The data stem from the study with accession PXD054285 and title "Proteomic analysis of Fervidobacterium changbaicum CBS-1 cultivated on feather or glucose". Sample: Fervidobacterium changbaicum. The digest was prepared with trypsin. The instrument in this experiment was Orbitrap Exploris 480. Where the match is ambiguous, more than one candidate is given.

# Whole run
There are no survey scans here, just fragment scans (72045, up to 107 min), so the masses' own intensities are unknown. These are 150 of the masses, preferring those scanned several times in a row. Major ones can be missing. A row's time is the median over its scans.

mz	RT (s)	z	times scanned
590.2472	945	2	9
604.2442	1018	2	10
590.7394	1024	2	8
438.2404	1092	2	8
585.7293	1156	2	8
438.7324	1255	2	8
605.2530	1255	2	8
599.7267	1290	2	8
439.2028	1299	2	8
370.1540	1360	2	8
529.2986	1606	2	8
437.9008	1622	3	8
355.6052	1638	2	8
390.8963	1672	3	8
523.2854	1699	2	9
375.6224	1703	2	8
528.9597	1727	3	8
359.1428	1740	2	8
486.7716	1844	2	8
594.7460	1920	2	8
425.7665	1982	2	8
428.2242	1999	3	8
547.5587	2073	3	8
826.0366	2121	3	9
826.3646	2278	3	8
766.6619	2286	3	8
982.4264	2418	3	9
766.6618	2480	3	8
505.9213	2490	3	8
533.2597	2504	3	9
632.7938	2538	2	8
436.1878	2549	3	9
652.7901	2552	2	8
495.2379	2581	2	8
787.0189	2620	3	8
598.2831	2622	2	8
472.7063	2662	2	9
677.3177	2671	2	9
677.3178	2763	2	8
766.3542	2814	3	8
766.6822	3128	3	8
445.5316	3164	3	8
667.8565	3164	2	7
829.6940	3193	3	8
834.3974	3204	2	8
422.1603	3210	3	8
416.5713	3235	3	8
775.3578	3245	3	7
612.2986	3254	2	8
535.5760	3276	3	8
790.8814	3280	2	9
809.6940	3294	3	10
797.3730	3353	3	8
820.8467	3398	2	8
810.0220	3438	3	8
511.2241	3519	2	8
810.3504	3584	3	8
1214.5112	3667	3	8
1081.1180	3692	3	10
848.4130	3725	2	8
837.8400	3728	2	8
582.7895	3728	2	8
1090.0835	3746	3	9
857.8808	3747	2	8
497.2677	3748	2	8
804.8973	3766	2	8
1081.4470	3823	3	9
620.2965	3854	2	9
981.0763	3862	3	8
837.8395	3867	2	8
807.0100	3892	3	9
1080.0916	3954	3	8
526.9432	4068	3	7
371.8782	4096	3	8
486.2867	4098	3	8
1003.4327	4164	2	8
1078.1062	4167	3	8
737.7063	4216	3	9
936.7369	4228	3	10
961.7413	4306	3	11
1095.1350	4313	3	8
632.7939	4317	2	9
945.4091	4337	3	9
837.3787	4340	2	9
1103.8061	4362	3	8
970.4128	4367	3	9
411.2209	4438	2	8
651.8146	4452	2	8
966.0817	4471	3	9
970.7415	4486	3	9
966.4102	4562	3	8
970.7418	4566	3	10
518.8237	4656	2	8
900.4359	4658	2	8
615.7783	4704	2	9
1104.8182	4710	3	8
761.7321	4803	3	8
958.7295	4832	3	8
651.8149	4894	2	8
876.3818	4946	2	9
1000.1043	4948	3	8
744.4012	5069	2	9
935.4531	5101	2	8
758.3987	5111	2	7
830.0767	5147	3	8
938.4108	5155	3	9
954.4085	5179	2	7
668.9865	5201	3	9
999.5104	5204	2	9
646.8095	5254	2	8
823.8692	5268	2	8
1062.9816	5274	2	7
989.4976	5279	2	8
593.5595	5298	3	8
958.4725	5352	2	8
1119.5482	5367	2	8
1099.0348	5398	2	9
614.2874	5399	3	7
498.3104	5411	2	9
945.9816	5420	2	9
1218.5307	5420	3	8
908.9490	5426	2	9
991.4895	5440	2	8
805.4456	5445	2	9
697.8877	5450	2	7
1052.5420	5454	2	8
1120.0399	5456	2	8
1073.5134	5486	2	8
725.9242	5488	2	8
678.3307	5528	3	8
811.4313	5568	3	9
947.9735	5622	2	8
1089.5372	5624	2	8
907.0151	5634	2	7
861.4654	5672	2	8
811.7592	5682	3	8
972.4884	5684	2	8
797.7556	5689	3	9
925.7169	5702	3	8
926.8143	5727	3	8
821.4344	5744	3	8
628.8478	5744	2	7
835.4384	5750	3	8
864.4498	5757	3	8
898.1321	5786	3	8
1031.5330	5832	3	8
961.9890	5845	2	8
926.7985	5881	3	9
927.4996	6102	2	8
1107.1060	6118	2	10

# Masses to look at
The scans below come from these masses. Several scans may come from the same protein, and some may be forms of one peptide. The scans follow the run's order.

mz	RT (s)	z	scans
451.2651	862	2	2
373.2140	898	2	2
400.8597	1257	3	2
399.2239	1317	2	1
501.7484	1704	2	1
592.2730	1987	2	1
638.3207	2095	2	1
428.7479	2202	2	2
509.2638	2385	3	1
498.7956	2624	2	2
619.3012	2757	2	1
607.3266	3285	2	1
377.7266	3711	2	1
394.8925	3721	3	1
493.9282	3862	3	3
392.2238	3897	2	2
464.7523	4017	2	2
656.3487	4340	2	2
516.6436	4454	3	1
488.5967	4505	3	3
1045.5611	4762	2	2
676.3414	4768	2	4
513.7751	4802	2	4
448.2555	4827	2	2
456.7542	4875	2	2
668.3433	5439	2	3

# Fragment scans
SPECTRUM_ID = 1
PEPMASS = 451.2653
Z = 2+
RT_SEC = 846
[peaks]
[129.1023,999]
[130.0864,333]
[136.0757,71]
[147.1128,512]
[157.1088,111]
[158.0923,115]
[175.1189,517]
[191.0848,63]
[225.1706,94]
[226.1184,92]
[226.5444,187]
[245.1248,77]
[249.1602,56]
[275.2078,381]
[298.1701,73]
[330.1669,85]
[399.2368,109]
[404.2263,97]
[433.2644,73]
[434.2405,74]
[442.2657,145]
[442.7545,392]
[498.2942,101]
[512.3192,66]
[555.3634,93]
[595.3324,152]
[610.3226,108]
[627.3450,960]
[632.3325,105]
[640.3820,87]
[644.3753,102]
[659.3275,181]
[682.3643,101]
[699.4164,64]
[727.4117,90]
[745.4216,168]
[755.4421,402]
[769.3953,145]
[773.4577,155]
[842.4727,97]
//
Explained peaks: [(157.1088, "y1-H2O"), (158.0923, "y1-NH3"), (175.1189, "y1"), (245.1248, "y2-NH3"), (404.2263, "y4"), (442.2657, "parent-H2O^2+"), (442.7545, "parent-NH3^2+"), (632.3325, "y6"), (640.3820, "b6"), (699.4164, "a7"), (727.4117, "b7"), (745.4216, "y7")]
Matches:
* RLVEAASR (high, 99%)
Likely co-fragmented peptide: RLELDKK, charge 2, m/z 451.28; its peaks: y1 147.1128, y2 275.2078, b3 399.2368, b4 512.3192, b5 627.3450, b6 755.4421

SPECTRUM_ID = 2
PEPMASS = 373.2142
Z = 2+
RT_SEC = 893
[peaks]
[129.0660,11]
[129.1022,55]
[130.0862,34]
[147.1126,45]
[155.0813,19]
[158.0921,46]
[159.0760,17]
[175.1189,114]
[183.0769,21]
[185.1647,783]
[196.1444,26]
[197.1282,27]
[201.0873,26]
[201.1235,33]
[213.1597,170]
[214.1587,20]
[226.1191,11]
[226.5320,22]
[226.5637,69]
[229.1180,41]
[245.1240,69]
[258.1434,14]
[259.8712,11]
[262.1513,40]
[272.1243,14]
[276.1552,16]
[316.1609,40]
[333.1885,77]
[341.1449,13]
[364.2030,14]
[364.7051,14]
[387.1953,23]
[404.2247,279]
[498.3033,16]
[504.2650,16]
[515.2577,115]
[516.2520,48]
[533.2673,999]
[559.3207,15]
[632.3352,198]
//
Against scan 1, this peptide measures about 156.10 Da lighter. Recurring here: that scan's y1, y4 and y6.
Explained peaks: [(158.0921, "y1-NH3"), (159.0760, "AS internal"), (175.1189, "y1"), (183.0769, "EA-H2O internal"), (185.1647, "a2"), (201.0873, "EA internal"), (201.1235, "VE-CO internal"), (213.1597, "b2"), (229.1180, "VE internal"), (245.1240, "y2-NH3"), (262.1513, "y2"), (272.1243, "EAA internal"), (316.1609, "y3-NH3"), (333.1885, "y3"), (387.1953, "y4-NH3"), (404.2247, "y4"), (515.2577, "y5-H2O"), (533.2673, "y5"), (632.3352, "y6")]
Matches:
* LVEAASR (high, 99%)

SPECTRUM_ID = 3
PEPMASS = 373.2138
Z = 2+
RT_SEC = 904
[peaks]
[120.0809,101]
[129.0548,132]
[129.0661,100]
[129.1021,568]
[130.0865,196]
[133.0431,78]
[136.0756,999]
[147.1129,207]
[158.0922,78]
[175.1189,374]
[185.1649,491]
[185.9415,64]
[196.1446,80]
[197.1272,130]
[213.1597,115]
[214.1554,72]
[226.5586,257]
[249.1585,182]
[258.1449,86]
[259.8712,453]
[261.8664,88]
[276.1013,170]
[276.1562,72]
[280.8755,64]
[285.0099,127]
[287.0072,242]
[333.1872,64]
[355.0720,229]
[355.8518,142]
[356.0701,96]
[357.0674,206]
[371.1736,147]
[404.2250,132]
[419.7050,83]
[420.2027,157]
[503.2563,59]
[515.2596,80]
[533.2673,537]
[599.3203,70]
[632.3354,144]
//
The same precursor as scan 2 and at about the same time. Shared peaks include that scan's b2, y1, y3, y4, y5 and y6.
Explained peaks: [(158.0922, "y1-NH3"), (175.1189, "y1"), (185.1649, "a2"), (213.1597, "b2"), (333.1872, "y3"), (404.2250, "y4"), (515.2596, "y5-H2O"), (533.2673, "y5"), (632.3354, "y6")]
Matches:
* LVEAASR (high, 98%)

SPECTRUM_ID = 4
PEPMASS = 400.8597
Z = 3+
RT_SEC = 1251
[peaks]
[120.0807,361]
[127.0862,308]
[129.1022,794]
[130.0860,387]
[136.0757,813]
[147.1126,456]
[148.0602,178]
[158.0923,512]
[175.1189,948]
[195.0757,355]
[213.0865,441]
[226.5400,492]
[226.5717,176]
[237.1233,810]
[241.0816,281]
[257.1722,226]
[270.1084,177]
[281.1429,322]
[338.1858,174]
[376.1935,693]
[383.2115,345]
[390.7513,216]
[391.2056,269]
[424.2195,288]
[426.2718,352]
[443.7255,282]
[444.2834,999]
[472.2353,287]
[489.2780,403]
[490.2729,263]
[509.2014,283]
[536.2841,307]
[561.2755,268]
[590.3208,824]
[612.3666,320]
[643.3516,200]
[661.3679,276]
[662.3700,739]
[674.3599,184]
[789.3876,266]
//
Explained peaks: [(129.1022, "y1-H2O"), (130.0860, "y1-NH3"), (136.0757, "imm Y"), (147.1126, "y1"), (241.0816, "b2-NH3"), (270.1084, "GPD internal"), (281.1429, "y4^2+"), (424.2195, "y3"), (443.7255, "y7^2+"), (472.2353, "y8^2+"), (509.2014, "b5-H2O"), (561.2755, "y4"), (674.3599, "y5"), (789.3876, "y6")]
Matches:
* QEGPDLHNYK (high, 99%)

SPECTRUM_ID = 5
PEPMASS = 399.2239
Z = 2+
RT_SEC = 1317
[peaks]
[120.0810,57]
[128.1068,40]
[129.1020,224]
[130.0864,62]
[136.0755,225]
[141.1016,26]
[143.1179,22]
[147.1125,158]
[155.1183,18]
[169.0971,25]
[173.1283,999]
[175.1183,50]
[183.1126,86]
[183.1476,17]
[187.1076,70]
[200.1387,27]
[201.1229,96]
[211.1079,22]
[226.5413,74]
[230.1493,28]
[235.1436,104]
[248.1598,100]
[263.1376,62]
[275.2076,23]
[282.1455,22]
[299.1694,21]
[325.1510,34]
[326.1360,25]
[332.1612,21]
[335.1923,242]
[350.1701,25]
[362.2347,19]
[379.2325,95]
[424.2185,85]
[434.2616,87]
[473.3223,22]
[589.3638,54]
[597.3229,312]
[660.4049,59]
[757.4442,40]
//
Explained peaks: [(129.1020, "y1-H2O"), (130.0864, "y1-NH3"), (136.0755, "imm Y"), (147.1125, "y1"), (169.0971, "VS-H2O internal"), (173.1283, "a2"), (183.1126, "b2-H2O"), (187.1076, "VS internal"), (201.1229, "b2"), (230.1493, "y2-H2O"), (235.1436, "YV-CO internal"), (248.1598, "y2"), (263.1376, "YV internal"), (332.1612, "YVS-H2O internal"), (335.1923, "y3"), (350.1701, "YVS internal"), (434.2616, "y4"), (597.3229, "y5")]
Matches:
* SIYVSTK (high, 99%)

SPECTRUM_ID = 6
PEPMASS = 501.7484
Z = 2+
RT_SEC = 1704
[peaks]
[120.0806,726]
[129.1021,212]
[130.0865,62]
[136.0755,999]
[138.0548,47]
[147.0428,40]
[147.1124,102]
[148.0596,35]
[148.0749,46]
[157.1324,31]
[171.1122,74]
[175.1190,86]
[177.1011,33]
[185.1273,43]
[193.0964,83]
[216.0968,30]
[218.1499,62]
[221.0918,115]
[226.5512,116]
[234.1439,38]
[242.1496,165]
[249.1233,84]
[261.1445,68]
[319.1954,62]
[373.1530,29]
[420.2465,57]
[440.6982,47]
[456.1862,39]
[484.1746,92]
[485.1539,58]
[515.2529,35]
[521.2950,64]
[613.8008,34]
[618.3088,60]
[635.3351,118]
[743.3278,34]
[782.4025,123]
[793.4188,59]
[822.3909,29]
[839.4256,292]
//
Explained peaks: [(120.0806, "imm F"), (129.1021, "y1-H2O"), (130.0865, "y1-NH3"), (136.0755, "imm Y"), (147.1124, "y1"), (193.0964, "a2"), (216.0968, "NT internal"), (218.1499, "y2"), (221.0918, "b2"), (319.1954, "y3"), (420.2465, "y4"), (521.2950, "y5"), (618.3088, "y6-NH3"), (635.3351, "y6"), (782.4025, "y7"), (822.3909, "y8-NH3"), (839.4256, "y8")]
Matches:
* YGFNTTTAK (high, 99%)

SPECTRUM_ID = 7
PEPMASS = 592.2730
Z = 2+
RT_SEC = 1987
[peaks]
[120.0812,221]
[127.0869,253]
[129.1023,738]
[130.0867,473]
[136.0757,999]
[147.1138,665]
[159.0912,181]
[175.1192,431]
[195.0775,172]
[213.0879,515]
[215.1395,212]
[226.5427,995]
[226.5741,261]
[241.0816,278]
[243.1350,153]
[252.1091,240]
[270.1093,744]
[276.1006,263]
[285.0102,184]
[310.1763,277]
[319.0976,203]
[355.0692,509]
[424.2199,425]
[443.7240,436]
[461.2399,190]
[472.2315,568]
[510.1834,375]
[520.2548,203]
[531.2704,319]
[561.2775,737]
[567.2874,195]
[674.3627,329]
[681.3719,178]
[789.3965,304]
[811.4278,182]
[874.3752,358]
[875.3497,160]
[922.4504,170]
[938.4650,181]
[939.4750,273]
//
Relative to scan 4, this peptide measures about 17.03 Da lighter. Shared peaks include scan 4's y1, y3, y4, y5, y6, y7^2+ and y8^2+.
Explained peaks: [(129.1023, "y1-H2O"), (130.0867, "y1-NH3"), (136.0757, "imm Y"), (147.1138, "y1"), (213.0879, "a2"), (241.0816, "b2"), (252.1091, "HN internal"), (270.1093, "a3"), (310.1763, "y2"), (424.2199, "y3"), (443.7240, "y7^2+"), (472.2315, "y8^2+"), (510.1834, "b5"), (561.2775, "y4"), (674.3627, "y5"), (789.3965, "y6"), (874.3752, "b8")]
Matches:
* (-17.03)-QEGPDLHNYK (high, 99%)

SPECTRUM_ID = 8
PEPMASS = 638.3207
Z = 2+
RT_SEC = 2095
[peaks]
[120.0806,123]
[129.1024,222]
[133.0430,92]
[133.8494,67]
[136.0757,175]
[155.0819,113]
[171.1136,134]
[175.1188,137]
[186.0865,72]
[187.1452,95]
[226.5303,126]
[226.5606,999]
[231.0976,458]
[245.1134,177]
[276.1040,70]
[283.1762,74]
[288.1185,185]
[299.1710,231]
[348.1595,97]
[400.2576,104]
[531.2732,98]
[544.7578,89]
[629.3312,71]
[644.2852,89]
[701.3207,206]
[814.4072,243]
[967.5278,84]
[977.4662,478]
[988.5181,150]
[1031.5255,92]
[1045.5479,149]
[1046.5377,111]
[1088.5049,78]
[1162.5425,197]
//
Explained peaks: [(136.0757, "imm Y"), (155.0819, "GP internal"), (171.1136, "b2"), (186.0865, "GQ internal"), (231.0976, "y2"), (288.1185, "y3"), (299.1710, "b3"), (544.7578, "y9-NH3^2+"), (701.3207, "y6"), (814.4072, "y7"), (977.4662, "y8"), (988.5181, "b8"), (1045.5479, "b9"), (1088.5049, "y9-NH3"), (1162.5425, "y10")]
Matches:
* LGQYIRQEGPD (high, 99%)

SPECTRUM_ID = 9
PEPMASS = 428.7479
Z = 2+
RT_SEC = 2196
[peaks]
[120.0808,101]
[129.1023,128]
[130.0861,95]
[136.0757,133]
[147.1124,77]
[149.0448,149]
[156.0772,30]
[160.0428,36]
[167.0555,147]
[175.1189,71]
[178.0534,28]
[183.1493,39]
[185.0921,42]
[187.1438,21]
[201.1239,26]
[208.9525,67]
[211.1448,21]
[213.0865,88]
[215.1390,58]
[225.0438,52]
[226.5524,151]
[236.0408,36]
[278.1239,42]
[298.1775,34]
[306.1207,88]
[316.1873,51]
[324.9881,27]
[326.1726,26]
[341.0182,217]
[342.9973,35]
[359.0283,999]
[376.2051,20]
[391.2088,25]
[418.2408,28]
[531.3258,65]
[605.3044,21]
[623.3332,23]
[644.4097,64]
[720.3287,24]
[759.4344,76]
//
Explained peaks: [(175.1189, "y1"), (185.0921, "a2"), (213.0865, "b2"), (298.1775, "a3"), (326.1726, "b3"), (418.2408, "y3"), (531.3258, "y4"), (644.4097, "y5"), (759.4344, "y6")]
Matches:
* PDILKDR (medium, 80%)

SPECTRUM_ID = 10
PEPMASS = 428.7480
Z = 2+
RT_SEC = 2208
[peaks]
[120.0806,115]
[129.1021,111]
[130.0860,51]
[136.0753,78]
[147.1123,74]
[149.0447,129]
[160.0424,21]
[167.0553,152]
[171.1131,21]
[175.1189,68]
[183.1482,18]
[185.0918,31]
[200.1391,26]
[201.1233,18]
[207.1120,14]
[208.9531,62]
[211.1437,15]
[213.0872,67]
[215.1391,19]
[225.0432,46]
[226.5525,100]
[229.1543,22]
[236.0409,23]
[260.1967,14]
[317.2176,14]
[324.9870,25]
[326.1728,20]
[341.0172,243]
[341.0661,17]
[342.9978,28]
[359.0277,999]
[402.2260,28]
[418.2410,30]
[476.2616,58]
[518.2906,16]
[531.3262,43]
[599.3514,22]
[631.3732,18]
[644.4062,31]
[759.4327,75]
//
Explained peaks: [(175.1189, "y1"), (185.0918, "a2"), (213.0872, "b2"), (326.1728, "b3"), (418.2410, "y3"), (531.3262, "y4"), (644.4062, "y5"), (759.4327, "y6")]
Matches:
* PDILKDR (medium, 75%)

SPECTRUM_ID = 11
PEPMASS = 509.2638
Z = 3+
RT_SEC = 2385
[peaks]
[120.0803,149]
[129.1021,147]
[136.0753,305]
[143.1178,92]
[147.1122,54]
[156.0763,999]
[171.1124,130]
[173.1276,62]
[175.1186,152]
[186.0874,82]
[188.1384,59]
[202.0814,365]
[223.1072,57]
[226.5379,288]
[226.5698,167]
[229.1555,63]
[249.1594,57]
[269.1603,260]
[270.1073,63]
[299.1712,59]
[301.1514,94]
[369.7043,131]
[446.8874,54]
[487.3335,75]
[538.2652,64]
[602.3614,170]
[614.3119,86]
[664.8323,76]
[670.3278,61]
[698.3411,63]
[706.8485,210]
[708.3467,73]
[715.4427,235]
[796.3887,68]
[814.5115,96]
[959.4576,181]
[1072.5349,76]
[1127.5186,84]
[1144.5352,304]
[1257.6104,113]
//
Compared with scan 8, the neutral mass is about 250.14 Da heavier. Shared peaks include that scan's b2 and b3. Moved by the same mass: scan 8's y3 to 538.2652 (y5 here).
Explained peaks: [(136.0753, "imm Y"), (143.1178, "a2"), (156.0763, "y1"), (171.1124, "b2"), (186.0874, "GQ internal"), (269.1603, "y2"), (270.1073, "GPD internal"), (299.1712, "b3"), (538.2652, "y5"), (614.3119, "y10^2+"), (698.3411, "y12-NH3^2+"), (706.8485, "y12^2+"), (1257.6104, "b11")]
Matches:
* LGQYIRQEGPDLH (high, 99%)

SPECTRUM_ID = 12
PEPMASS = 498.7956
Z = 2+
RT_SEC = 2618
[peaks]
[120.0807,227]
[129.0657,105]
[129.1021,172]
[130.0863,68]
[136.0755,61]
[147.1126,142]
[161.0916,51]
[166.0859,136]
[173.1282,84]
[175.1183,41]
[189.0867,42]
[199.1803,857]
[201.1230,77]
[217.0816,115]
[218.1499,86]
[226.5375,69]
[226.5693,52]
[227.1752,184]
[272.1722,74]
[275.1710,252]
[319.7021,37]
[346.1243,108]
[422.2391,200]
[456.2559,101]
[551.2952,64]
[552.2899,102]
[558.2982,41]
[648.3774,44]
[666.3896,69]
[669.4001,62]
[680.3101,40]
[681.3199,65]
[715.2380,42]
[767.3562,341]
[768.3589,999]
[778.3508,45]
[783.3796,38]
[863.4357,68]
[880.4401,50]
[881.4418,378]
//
Explained peaks: [(161.0916, "y2"), (456.2559, "b4"), (648.3774, "b6-H2O"), (666.3896, "b6")]
Matches:
* NKVNPLIGAA (medium, 65%)

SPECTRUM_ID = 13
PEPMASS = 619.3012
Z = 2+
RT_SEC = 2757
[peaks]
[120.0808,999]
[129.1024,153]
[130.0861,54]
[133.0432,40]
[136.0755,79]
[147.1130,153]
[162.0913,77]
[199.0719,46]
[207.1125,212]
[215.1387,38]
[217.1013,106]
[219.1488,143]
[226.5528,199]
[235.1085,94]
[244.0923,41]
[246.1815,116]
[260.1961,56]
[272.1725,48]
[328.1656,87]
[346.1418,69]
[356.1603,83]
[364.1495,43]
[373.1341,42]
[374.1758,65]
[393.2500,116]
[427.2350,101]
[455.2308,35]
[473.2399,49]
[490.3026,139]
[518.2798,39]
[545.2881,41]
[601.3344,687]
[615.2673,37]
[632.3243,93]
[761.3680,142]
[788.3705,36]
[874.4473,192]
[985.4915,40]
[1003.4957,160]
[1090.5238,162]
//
Explained peaks: [(120.0808, "imm F"), (129.1024, "y1-H2O"), (130.0861, "y1-NH3"), (147.1130, "y1"), (207.1125, "a2"), (217.1013, "b2-H2O"), (235.1085, "b2"), (244.0923, "EN internal"), (260.1961, "y2"), (346.1418, "b3-H2O"), (364.1495, "b3"), (373.1341, "ENE internal"), (518.2798, "y4"), (632.3243, "y5"), (761.3680, "y6"), (874.4473, "y7"), (985.4915, "y8-H2O"), (1003.4957, "y8"), (1090.5238, "y9")]
Matches:
* FSELENEELK (high, 99%)

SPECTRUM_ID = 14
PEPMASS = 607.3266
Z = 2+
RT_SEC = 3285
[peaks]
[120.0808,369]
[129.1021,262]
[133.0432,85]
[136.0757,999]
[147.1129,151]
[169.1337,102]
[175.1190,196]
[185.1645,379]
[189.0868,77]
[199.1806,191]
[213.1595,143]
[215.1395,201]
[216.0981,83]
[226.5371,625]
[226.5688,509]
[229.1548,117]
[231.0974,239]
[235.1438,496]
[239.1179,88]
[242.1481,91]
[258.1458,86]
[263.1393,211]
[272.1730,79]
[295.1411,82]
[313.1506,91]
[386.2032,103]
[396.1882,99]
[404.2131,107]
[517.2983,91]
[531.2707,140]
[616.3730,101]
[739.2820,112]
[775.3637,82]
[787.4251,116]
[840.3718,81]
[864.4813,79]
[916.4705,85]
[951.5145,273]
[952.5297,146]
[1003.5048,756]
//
Explained peaks: [(120.0808, "imm F"), (129.1021, "y1-H2O"), (136.0757, "imm Y"), (147.1129, "y1"), (235.1438, "a2"), (258.1458, "y2-NH3"), (263.1393, "b2"), (386.2032, "y3-H2O"), (404.2131, "y3"), (517.2983, "y4"), (616.3730, "y5"), (864.4813, "y7"), (951.5145, "y8")]
Matches:
* VYSTFVIEQK (high, 99%)

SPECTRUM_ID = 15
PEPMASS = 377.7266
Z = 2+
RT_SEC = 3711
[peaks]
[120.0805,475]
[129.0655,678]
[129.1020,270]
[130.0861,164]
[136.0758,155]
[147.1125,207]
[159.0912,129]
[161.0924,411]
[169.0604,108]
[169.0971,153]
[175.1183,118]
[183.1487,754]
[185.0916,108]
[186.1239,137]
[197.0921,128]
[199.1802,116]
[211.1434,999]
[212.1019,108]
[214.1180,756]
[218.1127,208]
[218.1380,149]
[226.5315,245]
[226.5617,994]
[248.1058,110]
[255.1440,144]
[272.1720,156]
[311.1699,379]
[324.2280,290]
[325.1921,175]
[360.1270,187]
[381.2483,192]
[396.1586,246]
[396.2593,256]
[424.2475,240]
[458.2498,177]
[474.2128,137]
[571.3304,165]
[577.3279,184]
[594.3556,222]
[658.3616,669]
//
Explained peaks: [(161.0924, "y2"), (186.1239, "a2"), (197.0921, "b2-NH3"), (214.1180, "b2"), (218.1127, "y3"), (311.1699, "b3"), (324.2280, "PLI internal"), (381.2483, "PLIG internal"), (396.2593, "a4"), (424.2475, "b4"), (577.3279, "b6-NH3"), (594.3556, "b6")]
Matches:
* VNPLIGAA (fairly high, 95%)

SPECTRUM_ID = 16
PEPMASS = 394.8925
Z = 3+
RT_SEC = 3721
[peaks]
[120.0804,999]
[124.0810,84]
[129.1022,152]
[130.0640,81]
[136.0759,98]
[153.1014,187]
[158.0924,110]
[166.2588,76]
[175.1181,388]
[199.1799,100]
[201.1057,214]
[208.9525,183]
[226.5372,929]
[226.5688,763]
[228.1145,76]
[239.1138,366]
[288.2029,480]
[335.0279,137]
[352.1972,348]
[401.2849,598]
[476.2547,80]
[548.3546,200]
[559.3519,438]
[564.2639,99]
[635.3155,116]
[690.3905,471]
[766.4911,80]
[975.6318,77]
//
Explained peaks: [(120.0804, "imm F"), (158.0924, "y1-NH3"), (175.1181, "y1"), (239.1138, "b2"), (288.2029, "y2"), (352.1972, "b3"), (401.2849, "y3"), (548.3546, "y4"), (635.3155, "b6")]
Matches:
* THLPDAFIIR (high, 98%)

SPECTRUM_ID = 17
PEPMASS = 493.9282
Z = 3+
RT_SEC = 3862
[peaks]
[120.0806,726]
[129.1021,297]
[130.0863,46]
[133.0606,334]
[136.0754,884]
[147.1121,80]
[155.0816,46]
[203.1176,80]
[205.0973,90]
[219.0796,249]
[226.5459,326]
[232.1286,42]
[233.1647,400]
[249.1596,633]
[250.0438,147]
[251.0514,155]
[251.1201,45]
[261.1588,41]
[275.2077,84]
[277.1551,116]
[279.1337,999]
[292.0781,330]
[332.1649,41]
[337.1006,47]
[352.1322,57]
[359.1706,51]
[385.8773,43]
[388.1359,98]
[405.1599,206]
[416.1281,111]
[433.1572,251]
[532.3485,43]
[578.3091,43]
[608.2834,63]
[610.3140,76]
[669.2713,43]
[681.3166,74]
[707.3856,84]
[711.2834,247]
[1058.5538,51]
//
Explained peaks: [(120.0806, "imm F"), (129.1021, "y1-H2O"), (130.0863, "y1-NH3"), (136.0754, "imm Y"), (147.1121, "y1"), (233.1647, "a2"), (261.1588, "b2"), (275.2077, "y2"), (352.1322, "GFM(+15.99) internal"), (359.1706, "PGGF internal"), (578.3091, "y10-CH4SO^2+"), (610.3140, "y10^2+"), (669.2713, "PGGFM(+15.99)Y internal")]
Matches:
* FIPGGFM(+15.99)YYIKK (fairly high, 90%)

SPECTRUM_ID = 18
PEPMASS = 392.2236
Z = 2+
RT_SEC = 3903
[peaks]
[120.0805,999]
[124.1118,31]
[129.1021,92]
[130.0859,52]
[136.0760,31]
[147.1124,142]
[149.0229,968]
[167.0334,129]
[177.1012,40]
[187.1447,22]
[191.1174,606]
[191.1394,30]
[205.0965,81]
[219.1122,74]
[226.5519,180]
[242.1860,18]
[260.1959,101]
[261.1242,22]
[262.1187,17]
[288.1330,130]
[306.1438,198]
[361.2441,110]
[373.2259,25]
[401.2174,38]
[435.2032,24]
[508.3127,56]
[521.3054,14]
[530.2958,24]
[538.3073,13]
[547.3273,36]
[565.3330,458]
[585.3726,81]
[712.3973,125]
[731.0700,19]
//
Explained peaks: [(120.0805, "imm F"), (129.1021, "y1-H2O"), (130.0859, "y1-NH3"), (147.1124, "y1"), (177.1012, "FG-CO internal"), (191.1174, "a2"), (205.0965, "FG internal"), (219.1122, "b2"), (242.1860, "y2-H2O"), (260.1959, "y2"), (288.1330, "GFT-H2O internal"), (306.1438, "GFT internal"), (361.2441, "y3"), (508.3127, "y4"), (547.3273, "y5-H2O"), (565.3330, "y5"), (712.3973, "y6")]
Matches:
* AFGFTLK (high, 99%)

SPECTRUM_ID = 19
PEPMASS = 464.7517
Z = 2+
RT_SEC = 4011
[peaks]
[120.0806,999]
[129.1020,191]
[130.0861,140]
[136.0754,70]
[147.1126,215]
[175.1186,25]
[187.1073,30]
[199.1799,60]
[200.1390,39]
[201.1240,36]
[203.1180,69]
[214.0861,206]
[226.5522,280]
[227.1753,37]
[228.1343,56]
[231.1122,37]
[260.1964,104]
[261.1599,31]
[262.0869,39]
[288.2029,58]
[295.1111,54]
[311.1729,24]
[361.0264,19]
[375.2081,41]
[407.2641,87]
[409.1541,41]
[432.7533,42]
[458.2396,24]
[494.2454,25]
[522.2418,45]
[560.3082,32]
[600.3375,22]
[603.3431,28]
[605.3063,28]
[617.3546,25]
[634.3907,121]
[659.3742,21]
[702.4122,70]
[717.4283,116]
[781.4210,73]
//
Explained peaks: [(120.0806, "imm F"), (129.1020, "y1-H2O"), (130.0861, "y1-NH3"), (147.1126, "y1"), (200.1390, "NL-CO internal"), (228.1343, "NL internal"), (231.1122, "b2-CH4SO"), (260.1964, "y2"), (261.1599, "LF internal"), (262.0869, "M(+15.99)N internal"), (295.1111, "b2"), (407.2641, "y3"), (409.1541, "b3"), (432.7533, "parent-CH4SO^2+"), (458.2396, "b4-CH4SO"), (494.2454, "a4"), (522.2418, "b4"), (605.3063, "b5-CH4SO"), (634.3907, "y5"), (717.4283, "y6-CH4SO"), (781.4210, "y6")]
Matches:
* FM(+15.99)NLFLK (high, 99%)

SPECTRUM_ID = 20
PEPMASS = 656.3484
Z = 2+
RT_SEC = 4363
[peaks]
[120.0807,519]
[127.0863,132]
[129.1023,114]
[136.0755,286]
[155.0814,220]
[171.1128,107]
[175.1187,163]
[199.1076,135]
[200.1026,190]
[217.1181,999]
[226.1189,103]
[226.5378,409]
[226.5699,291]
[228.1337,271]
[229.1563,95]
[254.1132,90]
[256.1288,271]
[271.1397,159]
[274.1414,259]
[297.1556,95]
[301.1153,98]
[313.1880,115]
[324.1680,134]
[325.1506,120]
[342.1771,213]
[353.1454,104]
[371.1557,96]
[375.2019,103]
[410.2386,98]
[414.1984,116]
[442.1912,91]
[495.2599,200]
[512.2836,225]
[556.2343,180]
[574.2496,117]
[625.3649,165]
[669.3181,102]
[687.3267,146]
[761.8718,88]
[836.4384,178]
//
Explained peaks: [(127.0863, "GP-CO internal"), (155.0814, "GP internal"), (171.1128, "IG internal"), (199.1076, "y2-H2O"), (200.1026, "b2"), (217.1181, "y2"), (228.1337, "IGG internal"), (254.1132, "b3-NH3"), (256.1288, "y3-H2O"), (271.1397, "b3"), (274.1414, "y3"), (301.1153, "GGAD internal"), (313.1880, "AAIG internal"), (324.1680, "b4-H2O"), (325.1506, "b4-NH3"), (342.1771, "b4"), (371.1557, "y4-H2O"), (442.1912, "y5-H2O"), (495.2599, "b6-NH3"), (512.2836, "b6"), (556.2343, "y7-H2O"), (574.2496, "y7"), (625.3649, "b7"), (669.3181, "y8-H2O"), (687.3267, "y8")]
Matches:
* QAAAIGIIGGADGPT (high, 99%)

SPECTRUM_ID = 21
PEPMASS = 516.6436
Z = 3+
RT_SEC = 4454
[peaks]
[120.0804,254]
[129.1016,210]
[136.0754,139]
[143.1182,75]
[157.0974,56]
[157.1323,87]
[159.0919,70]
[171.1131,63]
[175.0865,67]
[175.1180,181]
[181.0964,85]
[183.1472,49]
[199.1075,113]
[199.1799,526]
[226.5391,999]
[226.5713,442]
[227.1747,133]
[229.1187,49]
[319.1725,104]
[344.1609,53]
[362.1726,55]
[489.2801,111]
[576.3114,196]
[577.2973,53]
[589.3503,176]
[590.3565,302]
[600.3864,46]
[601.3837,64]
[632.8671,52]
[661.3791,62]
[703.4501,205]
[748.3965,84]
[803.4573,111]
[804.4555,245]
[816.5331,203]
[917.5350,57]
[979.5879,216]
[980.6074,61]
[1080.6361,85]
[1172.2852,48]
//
Explained peaks: [(136.0754, "imm Y"), (175.1180, "y1"), (199.1799, "a2"), (227.1747, "b2"), (344.1609, "PTY-H2O internal"), (362.1726, "PTY internal"), (589.3503, "y10^2+"), (590.3565, "y5"), (632.8671, "y11^2+"), (661.3791, "y12^2+"), (703.4501, "y6"), (816.5331, "y7"), (979.5879, "y8"), (1080.6361, "y9")]
Matches:
* LLGSPTYLISSLKR (high, 99%)

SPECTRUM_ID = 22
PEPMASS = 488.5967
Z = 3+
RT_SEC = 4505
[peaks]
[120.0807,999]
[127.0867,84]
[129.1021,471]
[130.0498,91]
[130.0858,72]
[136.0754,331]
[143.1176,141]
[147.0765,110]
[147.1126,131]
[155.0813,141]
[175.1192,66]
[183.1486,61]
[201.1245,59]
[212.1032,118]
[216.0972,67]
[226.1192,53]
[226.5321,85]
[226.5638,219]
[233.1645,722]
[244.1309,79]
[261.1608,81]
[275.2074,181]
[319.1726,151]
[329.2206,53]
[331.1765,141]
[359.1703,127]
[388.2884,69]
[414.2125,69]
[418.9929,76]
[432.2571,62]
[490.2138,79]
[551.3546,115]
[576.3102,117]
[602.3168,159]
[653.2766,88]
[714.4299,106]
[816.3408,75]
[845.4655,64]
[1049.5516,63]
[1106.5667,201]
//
Compared with scan 17, this peptide measures about 15.99 Da lighter. The peaks in common include that scan's b2, y1 and y2. Shifted by that mass, divided by the ion's charge: scan 17's y10^2+ to 602.3168.
Explained peaks: [(120.0807, "imm F"), (127.0867, "PG-CO internal"), (129.1021, "y1-H2O"), (130.0858, "y1-NH3"), (136.0754, "imm Y"), (147.1126, "y1"), (155.0813, "PG internal"), (212.1032, "PGG internal"), (233.1645, "a2"), (261.1608, "b2"), (275.2074, "y2"), (359.1703, "PGGF internal"), (388.2884, "y3"), (490.2138, "PGGFM internal"), (551.3546, "y4"), (602.3168, "y10^2+"), (653.2766, "PGGFMY internal"), (714.4299, "y5"), (845.4655, "y6"), (1049.5516, "y8"), (1106.5667, "y9")]
Matches:
* FIPGGFMYYIKK (high, 99%)

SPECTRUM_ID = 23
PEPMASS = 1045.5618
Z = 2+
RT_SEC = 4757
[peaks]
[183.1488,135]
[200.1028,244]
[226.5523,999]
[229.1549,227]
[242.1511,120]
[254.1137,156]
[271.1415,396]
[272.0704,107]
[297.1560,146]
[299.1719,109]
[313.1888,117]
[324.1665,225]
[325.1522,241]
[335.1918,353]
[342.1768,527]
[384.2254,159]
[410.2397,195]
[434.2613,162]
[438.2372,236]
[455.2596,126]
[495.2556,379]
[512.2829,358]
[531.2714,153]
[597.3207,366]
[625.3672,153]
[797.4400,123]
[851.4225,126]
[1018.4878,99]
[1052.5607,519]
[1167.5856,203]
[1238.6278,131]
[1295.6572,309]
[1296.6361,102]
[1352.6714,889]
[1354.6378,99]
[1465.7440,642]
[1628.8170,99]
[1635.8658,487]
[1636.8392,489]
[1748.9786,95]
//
Against scan 20, this peptide measures about 778.43 Da heavier. Recurring here: scan 20's b2, b3, b4, b6 and b7. Moved by the same mass: scan 20's y3 to 1052.5607 (y10 here), y7 to 1352.6714 (y14 here), y8 to 1465.7440 (y15 here).
Explained peaks: [(200.1028, "b2"), (242.1511, "AIG internal"), (254.1137, "b3-NH3"), (271.1415, "b3"), (299.1719, "IGGA internal"), (313.1888, "AAIG internal"), (324.1665, "b4-H2O"), (325.1522, "b4-NH3"), (335.1918, "y3"), (342.1768, "b4"), (434.2613, "y4"), (438.2372, "b5-NH3"), (455.2596, "b5"), (495.2556, "b6-NH3"), (512.2829, "b6"), (597.3207, "y5"), (625.3672, "b7"), (797.4400, "y7"), (1052.5607, "y10"), (1167.5856, "y11"), (1238.6278, "y12"), (1295.6572, "y13"), (1352.6714, "y14"), (1465.7440, "y15"), (1635.8658, "y17")]
Matches:
* QAAAIGIIGGADGPTSIYVSTK (high, 99%)

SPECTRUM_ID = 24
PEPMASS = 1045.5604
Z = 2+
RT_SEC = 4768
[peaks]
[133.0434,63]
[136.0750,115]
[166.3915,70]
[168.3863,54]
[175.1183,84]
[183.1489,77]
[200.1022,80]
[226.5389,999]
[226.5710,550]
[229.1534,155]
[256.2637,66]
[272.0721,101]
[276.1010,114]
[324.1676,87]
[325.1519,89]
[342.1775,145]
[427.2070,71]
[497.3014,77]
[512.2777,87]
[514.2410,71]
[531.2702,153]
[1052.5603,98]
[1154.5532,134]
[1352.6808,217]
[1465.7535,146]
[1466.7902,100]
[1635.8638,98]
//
Same precursor as scan 23 and at about the same time. The peaks in common include scan 23's b2, b4, b6, y10, y14, y15 and y17.
Explained peaks: [(136.0750, "imm Y"), (200.1022, "b2"), (324.1676, "b4-H2O"), (325.1519, "b4-NH3"), (342.1775, "b4"), (512.2777, "b6"), (1052.5603, "y10"), (1352.6808, "y14"), (1465.7535, "y15"), (1635.8638, "y17")]
Matches:
* QAAAIGIIGGADGPTSIYVSTK (fairly high, 90%)

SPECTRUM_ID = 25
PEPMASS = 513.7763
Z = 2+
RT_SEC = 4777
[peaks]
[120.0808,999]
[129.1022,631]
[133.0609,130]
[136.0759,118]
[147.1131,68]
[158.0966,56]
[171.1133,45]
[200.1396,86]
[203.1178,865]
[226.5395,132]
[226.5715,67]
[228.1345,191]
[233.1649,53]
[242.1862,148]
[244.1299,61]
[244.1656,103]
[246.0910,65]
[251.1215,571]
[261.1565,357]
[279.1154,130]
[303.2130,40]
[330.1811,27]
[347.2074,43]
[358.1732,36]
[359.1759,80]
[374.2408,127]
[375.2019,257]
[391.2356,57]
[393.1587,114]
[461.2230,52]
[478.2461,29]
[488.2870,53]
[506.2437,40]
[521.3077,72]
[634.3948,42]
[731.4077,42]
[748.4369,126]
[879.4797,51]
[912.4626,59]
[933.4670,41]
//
Explained peaks: [(120.0808, "imm F"), (133.0609, "y1"), (200.1396, "NL-CO internal"), (228.1345, "NL internal"), (242.1862, "LK internal"), (244.1299, "y2-NH3"), (246.0910, "MN internal"), (251.1215, "a2"), (261.1565, "y2"), (279.1154, "b2"), (359.1759, "MNL internal"), (374.2408, "y3"), (375.2019, "NLF internal"), (393.1587, "b3"), (478.2461, "a4"), (488.2870, "NLFL internal"), (506.2437, "b4"), (521.3077, "y4"), (634.3948, "y5"), (731.4077, "y6-NH3"), (748.4369, "y6"), (879.4797, "y7")]
Matches:
* FMNLFLKN (high, 99%)

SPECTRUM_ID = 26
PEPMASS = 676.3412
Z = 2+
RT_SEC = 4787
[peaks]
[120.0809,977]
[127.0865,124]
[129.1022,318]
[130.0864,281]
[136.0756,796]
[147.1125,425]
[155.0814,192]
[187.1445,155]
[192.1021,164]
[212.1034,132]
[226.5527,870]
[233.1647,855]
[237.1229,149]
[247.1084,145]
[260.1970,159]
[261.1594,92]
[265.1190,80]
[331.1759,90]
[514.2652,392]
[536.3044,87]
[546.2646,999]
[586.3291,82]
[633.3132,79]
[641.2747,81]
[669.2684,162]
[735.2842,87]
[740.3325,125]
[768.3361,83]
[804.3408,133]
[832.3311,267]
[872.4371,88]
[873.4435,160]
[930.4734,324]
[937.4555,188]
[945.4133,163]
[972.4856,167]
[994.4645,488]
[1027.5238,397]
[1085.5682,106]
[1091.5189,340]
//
Relative to scan 17, the neutral mass is about 128.09 Da lighter. Shared peaks include scan 17's b2 and y1. Moved by the same mass, divided by the ion's charge: that scan's y10^2+ to 546.2646 (y9^2+ here).
Explained peaks: [(120.0809, "imm F"), (127.0865, "PG-CO internal"), (129.1022, "y1-H2O"), (130.0864, "y1-NH3"), (136.0756, "imm Y"), (147.1125, "y1"), (155.0814, "PG internal"), (212.1034, "PGG internal"), (233.1647, "a2"), (260.1970, "y2"), (261.1594, "b2"), (514.2652, "y9-CH4SO^2+"), (546.2646, "y9^2+"), (586.3291, "y4"), (669.2684, "PGGFM(+15.99)Y internal"), (873.4435, "y7-CH4SO"), (930.4734, "y8-CH4SO"), (937.4555, "y7"), (994.4645, "y8"), (1027.5238, "y9-CH4SO"), (1091.5189, "y9")]
Matches:
* FIPGGFM(+15.99)YYIK (high, 99%)

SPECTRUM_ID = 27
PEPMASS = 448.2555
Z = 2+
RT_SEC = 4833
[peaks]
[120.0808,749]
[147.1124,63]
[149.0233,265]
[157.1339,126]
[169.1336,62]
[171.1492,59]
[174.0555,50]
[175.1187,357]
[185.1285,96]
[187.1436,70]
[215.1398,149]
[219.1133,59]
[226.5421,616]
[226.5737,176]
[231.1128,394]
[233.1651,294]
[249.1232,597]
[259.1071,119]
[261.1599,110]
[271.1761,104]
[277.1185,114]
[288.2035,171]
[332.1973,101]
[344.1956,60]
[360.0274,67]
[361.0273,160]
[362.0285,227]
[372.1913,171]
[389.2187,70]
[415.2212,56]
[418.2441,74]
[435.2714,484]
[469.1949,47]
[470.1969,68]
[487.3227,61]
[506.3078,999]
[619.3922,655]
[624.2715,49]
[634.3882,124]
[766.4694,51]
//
Explained peaks: [(120.0808, "imm F"), (157.1339, "LA-CO internal"), (175.1187, "y1"), (185.1285, "LA internal"), (219.1133, "AF internal"), (233.1651, "FL-CO internal"), (249.1232, "a2"), (259.1071, "b2-H2O"), (261.1599, "FL internal"), (271.1761, "y2-NH3"), (277.1185, "b2"), (288.2035, "y2"), (332.1973, "FLA internal"), (372.1913, "b3-H2O"), (418.2441, "y3-NH3"), (435.2714, "y3"), (506.3078, "y4"), (619.3922, "y5")]
Matches:
* EFLAFIR (high, 99%)

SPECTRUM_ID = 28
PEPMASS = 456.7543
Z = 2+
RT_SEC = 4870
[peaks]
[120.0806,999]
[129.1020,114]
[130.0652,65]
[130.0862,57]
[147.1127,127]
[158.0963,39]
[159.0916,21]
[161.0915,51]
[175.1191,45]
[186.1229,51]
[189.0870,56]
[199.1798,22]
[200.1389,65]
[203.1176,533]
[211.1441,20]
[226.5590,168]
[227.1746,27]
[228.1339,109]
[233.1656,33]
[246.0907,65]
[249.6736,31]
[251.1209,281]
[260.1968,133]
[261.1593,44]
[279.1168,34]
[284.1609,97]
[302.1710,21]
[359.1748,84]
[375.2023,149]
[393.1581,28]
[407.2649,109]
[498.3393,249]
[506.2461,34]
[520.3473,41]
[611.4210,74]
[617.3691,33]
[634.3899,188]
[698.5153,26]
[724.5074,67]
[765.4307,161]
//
Against scan 19, the neutral mass is about 15.99 Da lighter. Shared peaks include that scan's y1, y2, y3 and y5. Moved by the same mass: that scan's b2 to 279.1168, b3 to 393.1581, b4 to 506.2461, y6 to 765.4307.
Explained peaks: [(120.0806, "imm F"), (129.1020, "y1-H2O"), (130.0862, "y1-NH3"), (147.1127, "y1"), (200.1389, "NL-CO internal"), (228.1339, "NL internal"), (233.1656, "LF-CO internal"), (246.0907, "MN internal"), (251.1209, "a2"), (260.1968, "y2"), (261.1593, "LF internal"), (279.1168, "b2"), (359.1748, "MNL internal"), (375.2023, "NLF internal"), (393.1581, "b3"), (407.2649, "y3"), (506.2461, "b4"), (520.3473, "y4"), (617.3691, "y5-NH3"), (634.3899, "y5"), (765.4307, "y6")]
Matches:
* FMNLFLK (high, 99%)
Likely co-fragmented peptide: TSLLPLLR, charge 2, m/z 456.80; its peaks: y1 175.1191, b2 189.0870, b3 302.1710, y4 498.3393, y5 611.4210, y6 724.5074

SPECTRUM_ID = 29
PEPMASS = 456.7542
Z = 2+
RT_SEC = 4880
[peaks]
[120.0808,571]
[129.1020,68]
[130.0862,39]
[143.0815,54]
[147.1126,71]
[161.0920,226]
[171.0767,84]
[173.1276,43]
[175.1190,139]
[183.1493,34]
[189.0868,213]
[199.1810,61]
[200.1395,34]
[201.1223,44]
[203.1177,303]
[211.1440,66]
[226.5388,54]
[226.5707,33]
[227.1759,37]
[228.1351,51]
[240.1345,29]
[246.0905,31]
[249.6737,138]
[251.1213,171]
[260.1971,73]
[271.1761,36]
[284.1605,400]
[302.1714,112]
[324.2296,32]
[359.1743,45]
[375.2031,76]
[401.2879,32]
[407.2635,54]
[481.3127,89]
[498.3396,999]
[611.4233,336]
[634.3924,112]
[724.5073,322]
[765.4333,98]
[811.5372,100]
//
Same precursor as scan 28 and at about the same time. The peaks in common include scan 28's y1, y2, y3, y5 and y6.
Explained peaks: [(120.0808, "imm F"), (129.1020, "y1-H2O"), (130.0862, "y1-NH3"), (147.1126, "y1"), (251.1213, "a2"), (260.1971, "y2"), (359.1743, "MNL internal"), (375.2031, "NLF internal"), (407.2635, "y3"), (634.3924, "y5"), (765.4333, "y6")]
Matches:
* FMNLFLK (high, 99%)
Likely co-fragmented peptide: TSLLPLLR, charge 2, m/z 456.80; its peaks: y1 175.1190, b2 189.0868, b3 302.1714, y3 401.2879, y4 498.3396, y5 611.4233, y6 724.5073, y7 811.5372

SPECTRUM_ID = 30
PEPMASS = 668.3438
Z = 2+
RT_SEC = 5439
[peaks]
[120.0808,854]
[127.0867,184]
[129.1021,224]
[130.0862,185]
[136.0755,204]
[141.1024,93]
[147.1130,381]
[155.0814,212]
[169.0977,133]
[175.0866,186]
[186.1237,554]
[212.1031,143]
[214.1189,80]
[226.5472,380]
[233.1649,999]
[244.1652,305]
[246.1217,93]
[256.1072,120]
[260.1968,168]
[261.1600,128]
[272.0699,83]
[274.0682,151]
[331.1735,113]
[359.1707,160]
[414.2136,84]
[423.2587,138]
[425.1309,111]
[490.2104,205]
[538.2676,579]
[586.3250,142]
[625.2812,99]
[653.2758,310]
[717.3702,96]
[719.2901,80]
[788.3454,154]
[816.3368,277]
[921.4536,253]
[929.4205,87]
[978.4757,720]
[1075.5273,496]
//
Against scan 26, the neutral mass is about 15.99 Da lighter. Shared peaks include scan 26's b2, y1, y2 and y4. Shifted by that mass, divided by the ion's charge: that scan's y7 to 921.4536, y8 to 978.4757, y9 to 1075.5273, y9^2+ to 538.2676.
Explained peaks: [(120.0808, "imm F"), (127.0867, "PG-CO internal"), (129.1021, "y1-H2O"), (130.0862, "y1-NH3"), (136.0755, "imm Y"), (147.1130, "y1"), (155.0814, "PG internal"), (212.1031, "PGG internal"), (233.1649, "a2"), (260.1968, "y2"), (261.1600, "b2"), (359.1707, "PGGF internal"), (423.2587, "y3"), (490.2104, "PGGFM internal"), (538.2676, "y9^2+"), (586.3250, "y4"), (653.2758, "PGGFMY internal"), (717.3702, "y5"), (921.4536, "y7"), (978.4757, "y8"), (1075.5273, "y9")]
Matches:
* FIPGGFMYYIK (high, 99%)

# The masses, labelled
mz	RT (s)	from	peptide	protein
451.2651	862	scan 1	RLVEAASR	Sodium ion-translocating decarboxylase subunit beta (A0ABX5QS03)
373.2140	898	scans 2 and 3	LVEAASR	Sodium ion-translocating decarboxylase subunit beta (A0ABX5QS03)
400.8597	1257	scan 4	QEGPDLHNYK	mraY
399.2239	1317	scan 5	SIYVSTK	Sodium ion-translocating decarboxylase subunit beta (A0ABX5QS03)
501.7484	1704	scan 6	YGFNTTTAK	M48 family peptidase (A0ABX5QSA5)
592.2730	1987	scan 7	(-17.03)-QEGPDLHNYK	mraY
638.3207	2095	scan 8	LGQYIRQEGPD	mraY
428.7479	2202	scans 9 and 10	PDILKDR (uncertain)	M48 family peptidase (A0ABX5QSA5), if the peptide is right
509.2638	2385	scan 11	LGQYIRQEGPDLH	mraY
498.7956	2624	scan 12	NKVNPLIGAA (uncertain)	Sodium ion-translocating decarboxylase subunit beta (A0ABX5QS03), if the peptide is right
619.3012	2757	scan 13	FSELENEELK	M48 family peptidase (A0ABX5QSA5)
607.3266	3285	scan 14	VYSTFVIEQK	M48 family peptidase (A0ABX5QSA5)
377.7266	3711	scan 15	VNPLIGAA	Sodium ion-translocating decarboxylase subunit beta (A0ABX5QS03)
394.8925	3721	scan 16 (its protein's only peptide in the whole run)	THLPDAFIIR	SMODS-associated and fused to various effectors domain-containing protein (A0AAE5XAY3) (rests on one peptide)
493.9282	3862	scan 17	FIPGGFM(+15.99)YYIKK	Sodium ion-translocating decarboxylase subunit beta (A0ABX5QS03)
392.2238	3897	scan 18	AFGFTLK	Sodium ion-translocating decarboxylase subunit beta (A0ABX5QS03)
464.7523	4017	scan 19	FM(+15.99)NLFLK	Sodium ion-translocating decarboxylase subunit beta (A0ABX5QS03)
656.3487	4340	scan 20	QAAAIGIIGGADGPT	Sodium ion-translocating decarboxylase subunit beta (A0ABX5QS03)
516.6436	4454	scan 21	LLGSPTYLISSLKR	M48 family peptidase (A0ABX5QSA5)
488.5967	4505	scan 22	FIPGGFMYYIKK	Sodium ion-translocating decarboxylase subunit beta (A0ABX5QS03)
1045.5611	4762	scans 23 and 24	QAAAIGIIGGADGPTSIYVSTK	Sodium ion-translocating decarboxylase subunit beta (A0ABX5QS03)
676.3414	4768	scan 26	FIPGGFM(+15.99)YYIK	Sodium ion-translocating decarboxylase subunit beta (A0ABX5QS03)
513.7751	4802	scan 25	FMNLFLKN	Sodium ion-translocating decarboxylase subunit beta (A0ABX5QS03)
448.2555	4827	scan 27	EFLAFIR	Sodium ion-translocating decarboxylase subunit beta (A0ABX5QS03)
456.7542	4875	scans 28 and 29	FMNLFLK	Sodium ion-translocating decarboxylase subunit beta (A0ABX5QS03)
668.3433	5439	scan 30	FIPGGFMYYIK	Sodium ion-translocating decarboxylase subunit beta (A0ABX5QS03)

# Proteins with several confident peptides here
- Scans 1, 2, 3, 5, 15, 17, 18, 19, 20, 22, 23, 24, 25, 26, 27, 28, 29 and 30: 12 peptides of Sodium ion-translocating decarboxylase subunit beta (CBS1_05675, A0ABX5QS03). These scans cover residues 4-10, 76-87, 137-165, 256-263, 315-322 and 324-331 of its 383 residues. Scan 12 may belong here too.
- Scans 4, 7, 8 and 11: 3 peptides of Phospho-N-acetylmuramoyl-pentapeptide-transferase (mraY, A0ABX5QUW3). These scans cover residues 35-50 of its 309 residues.
- Scans 6, 13, 14 and 21: 4 peptides of M48 family peptidase (CBS1_05955, A0ABX5QSA5). These scans cover residues 121-139, 203-212 and 360-373 of its 413 residues. Scans 9 and 10 may belong here too.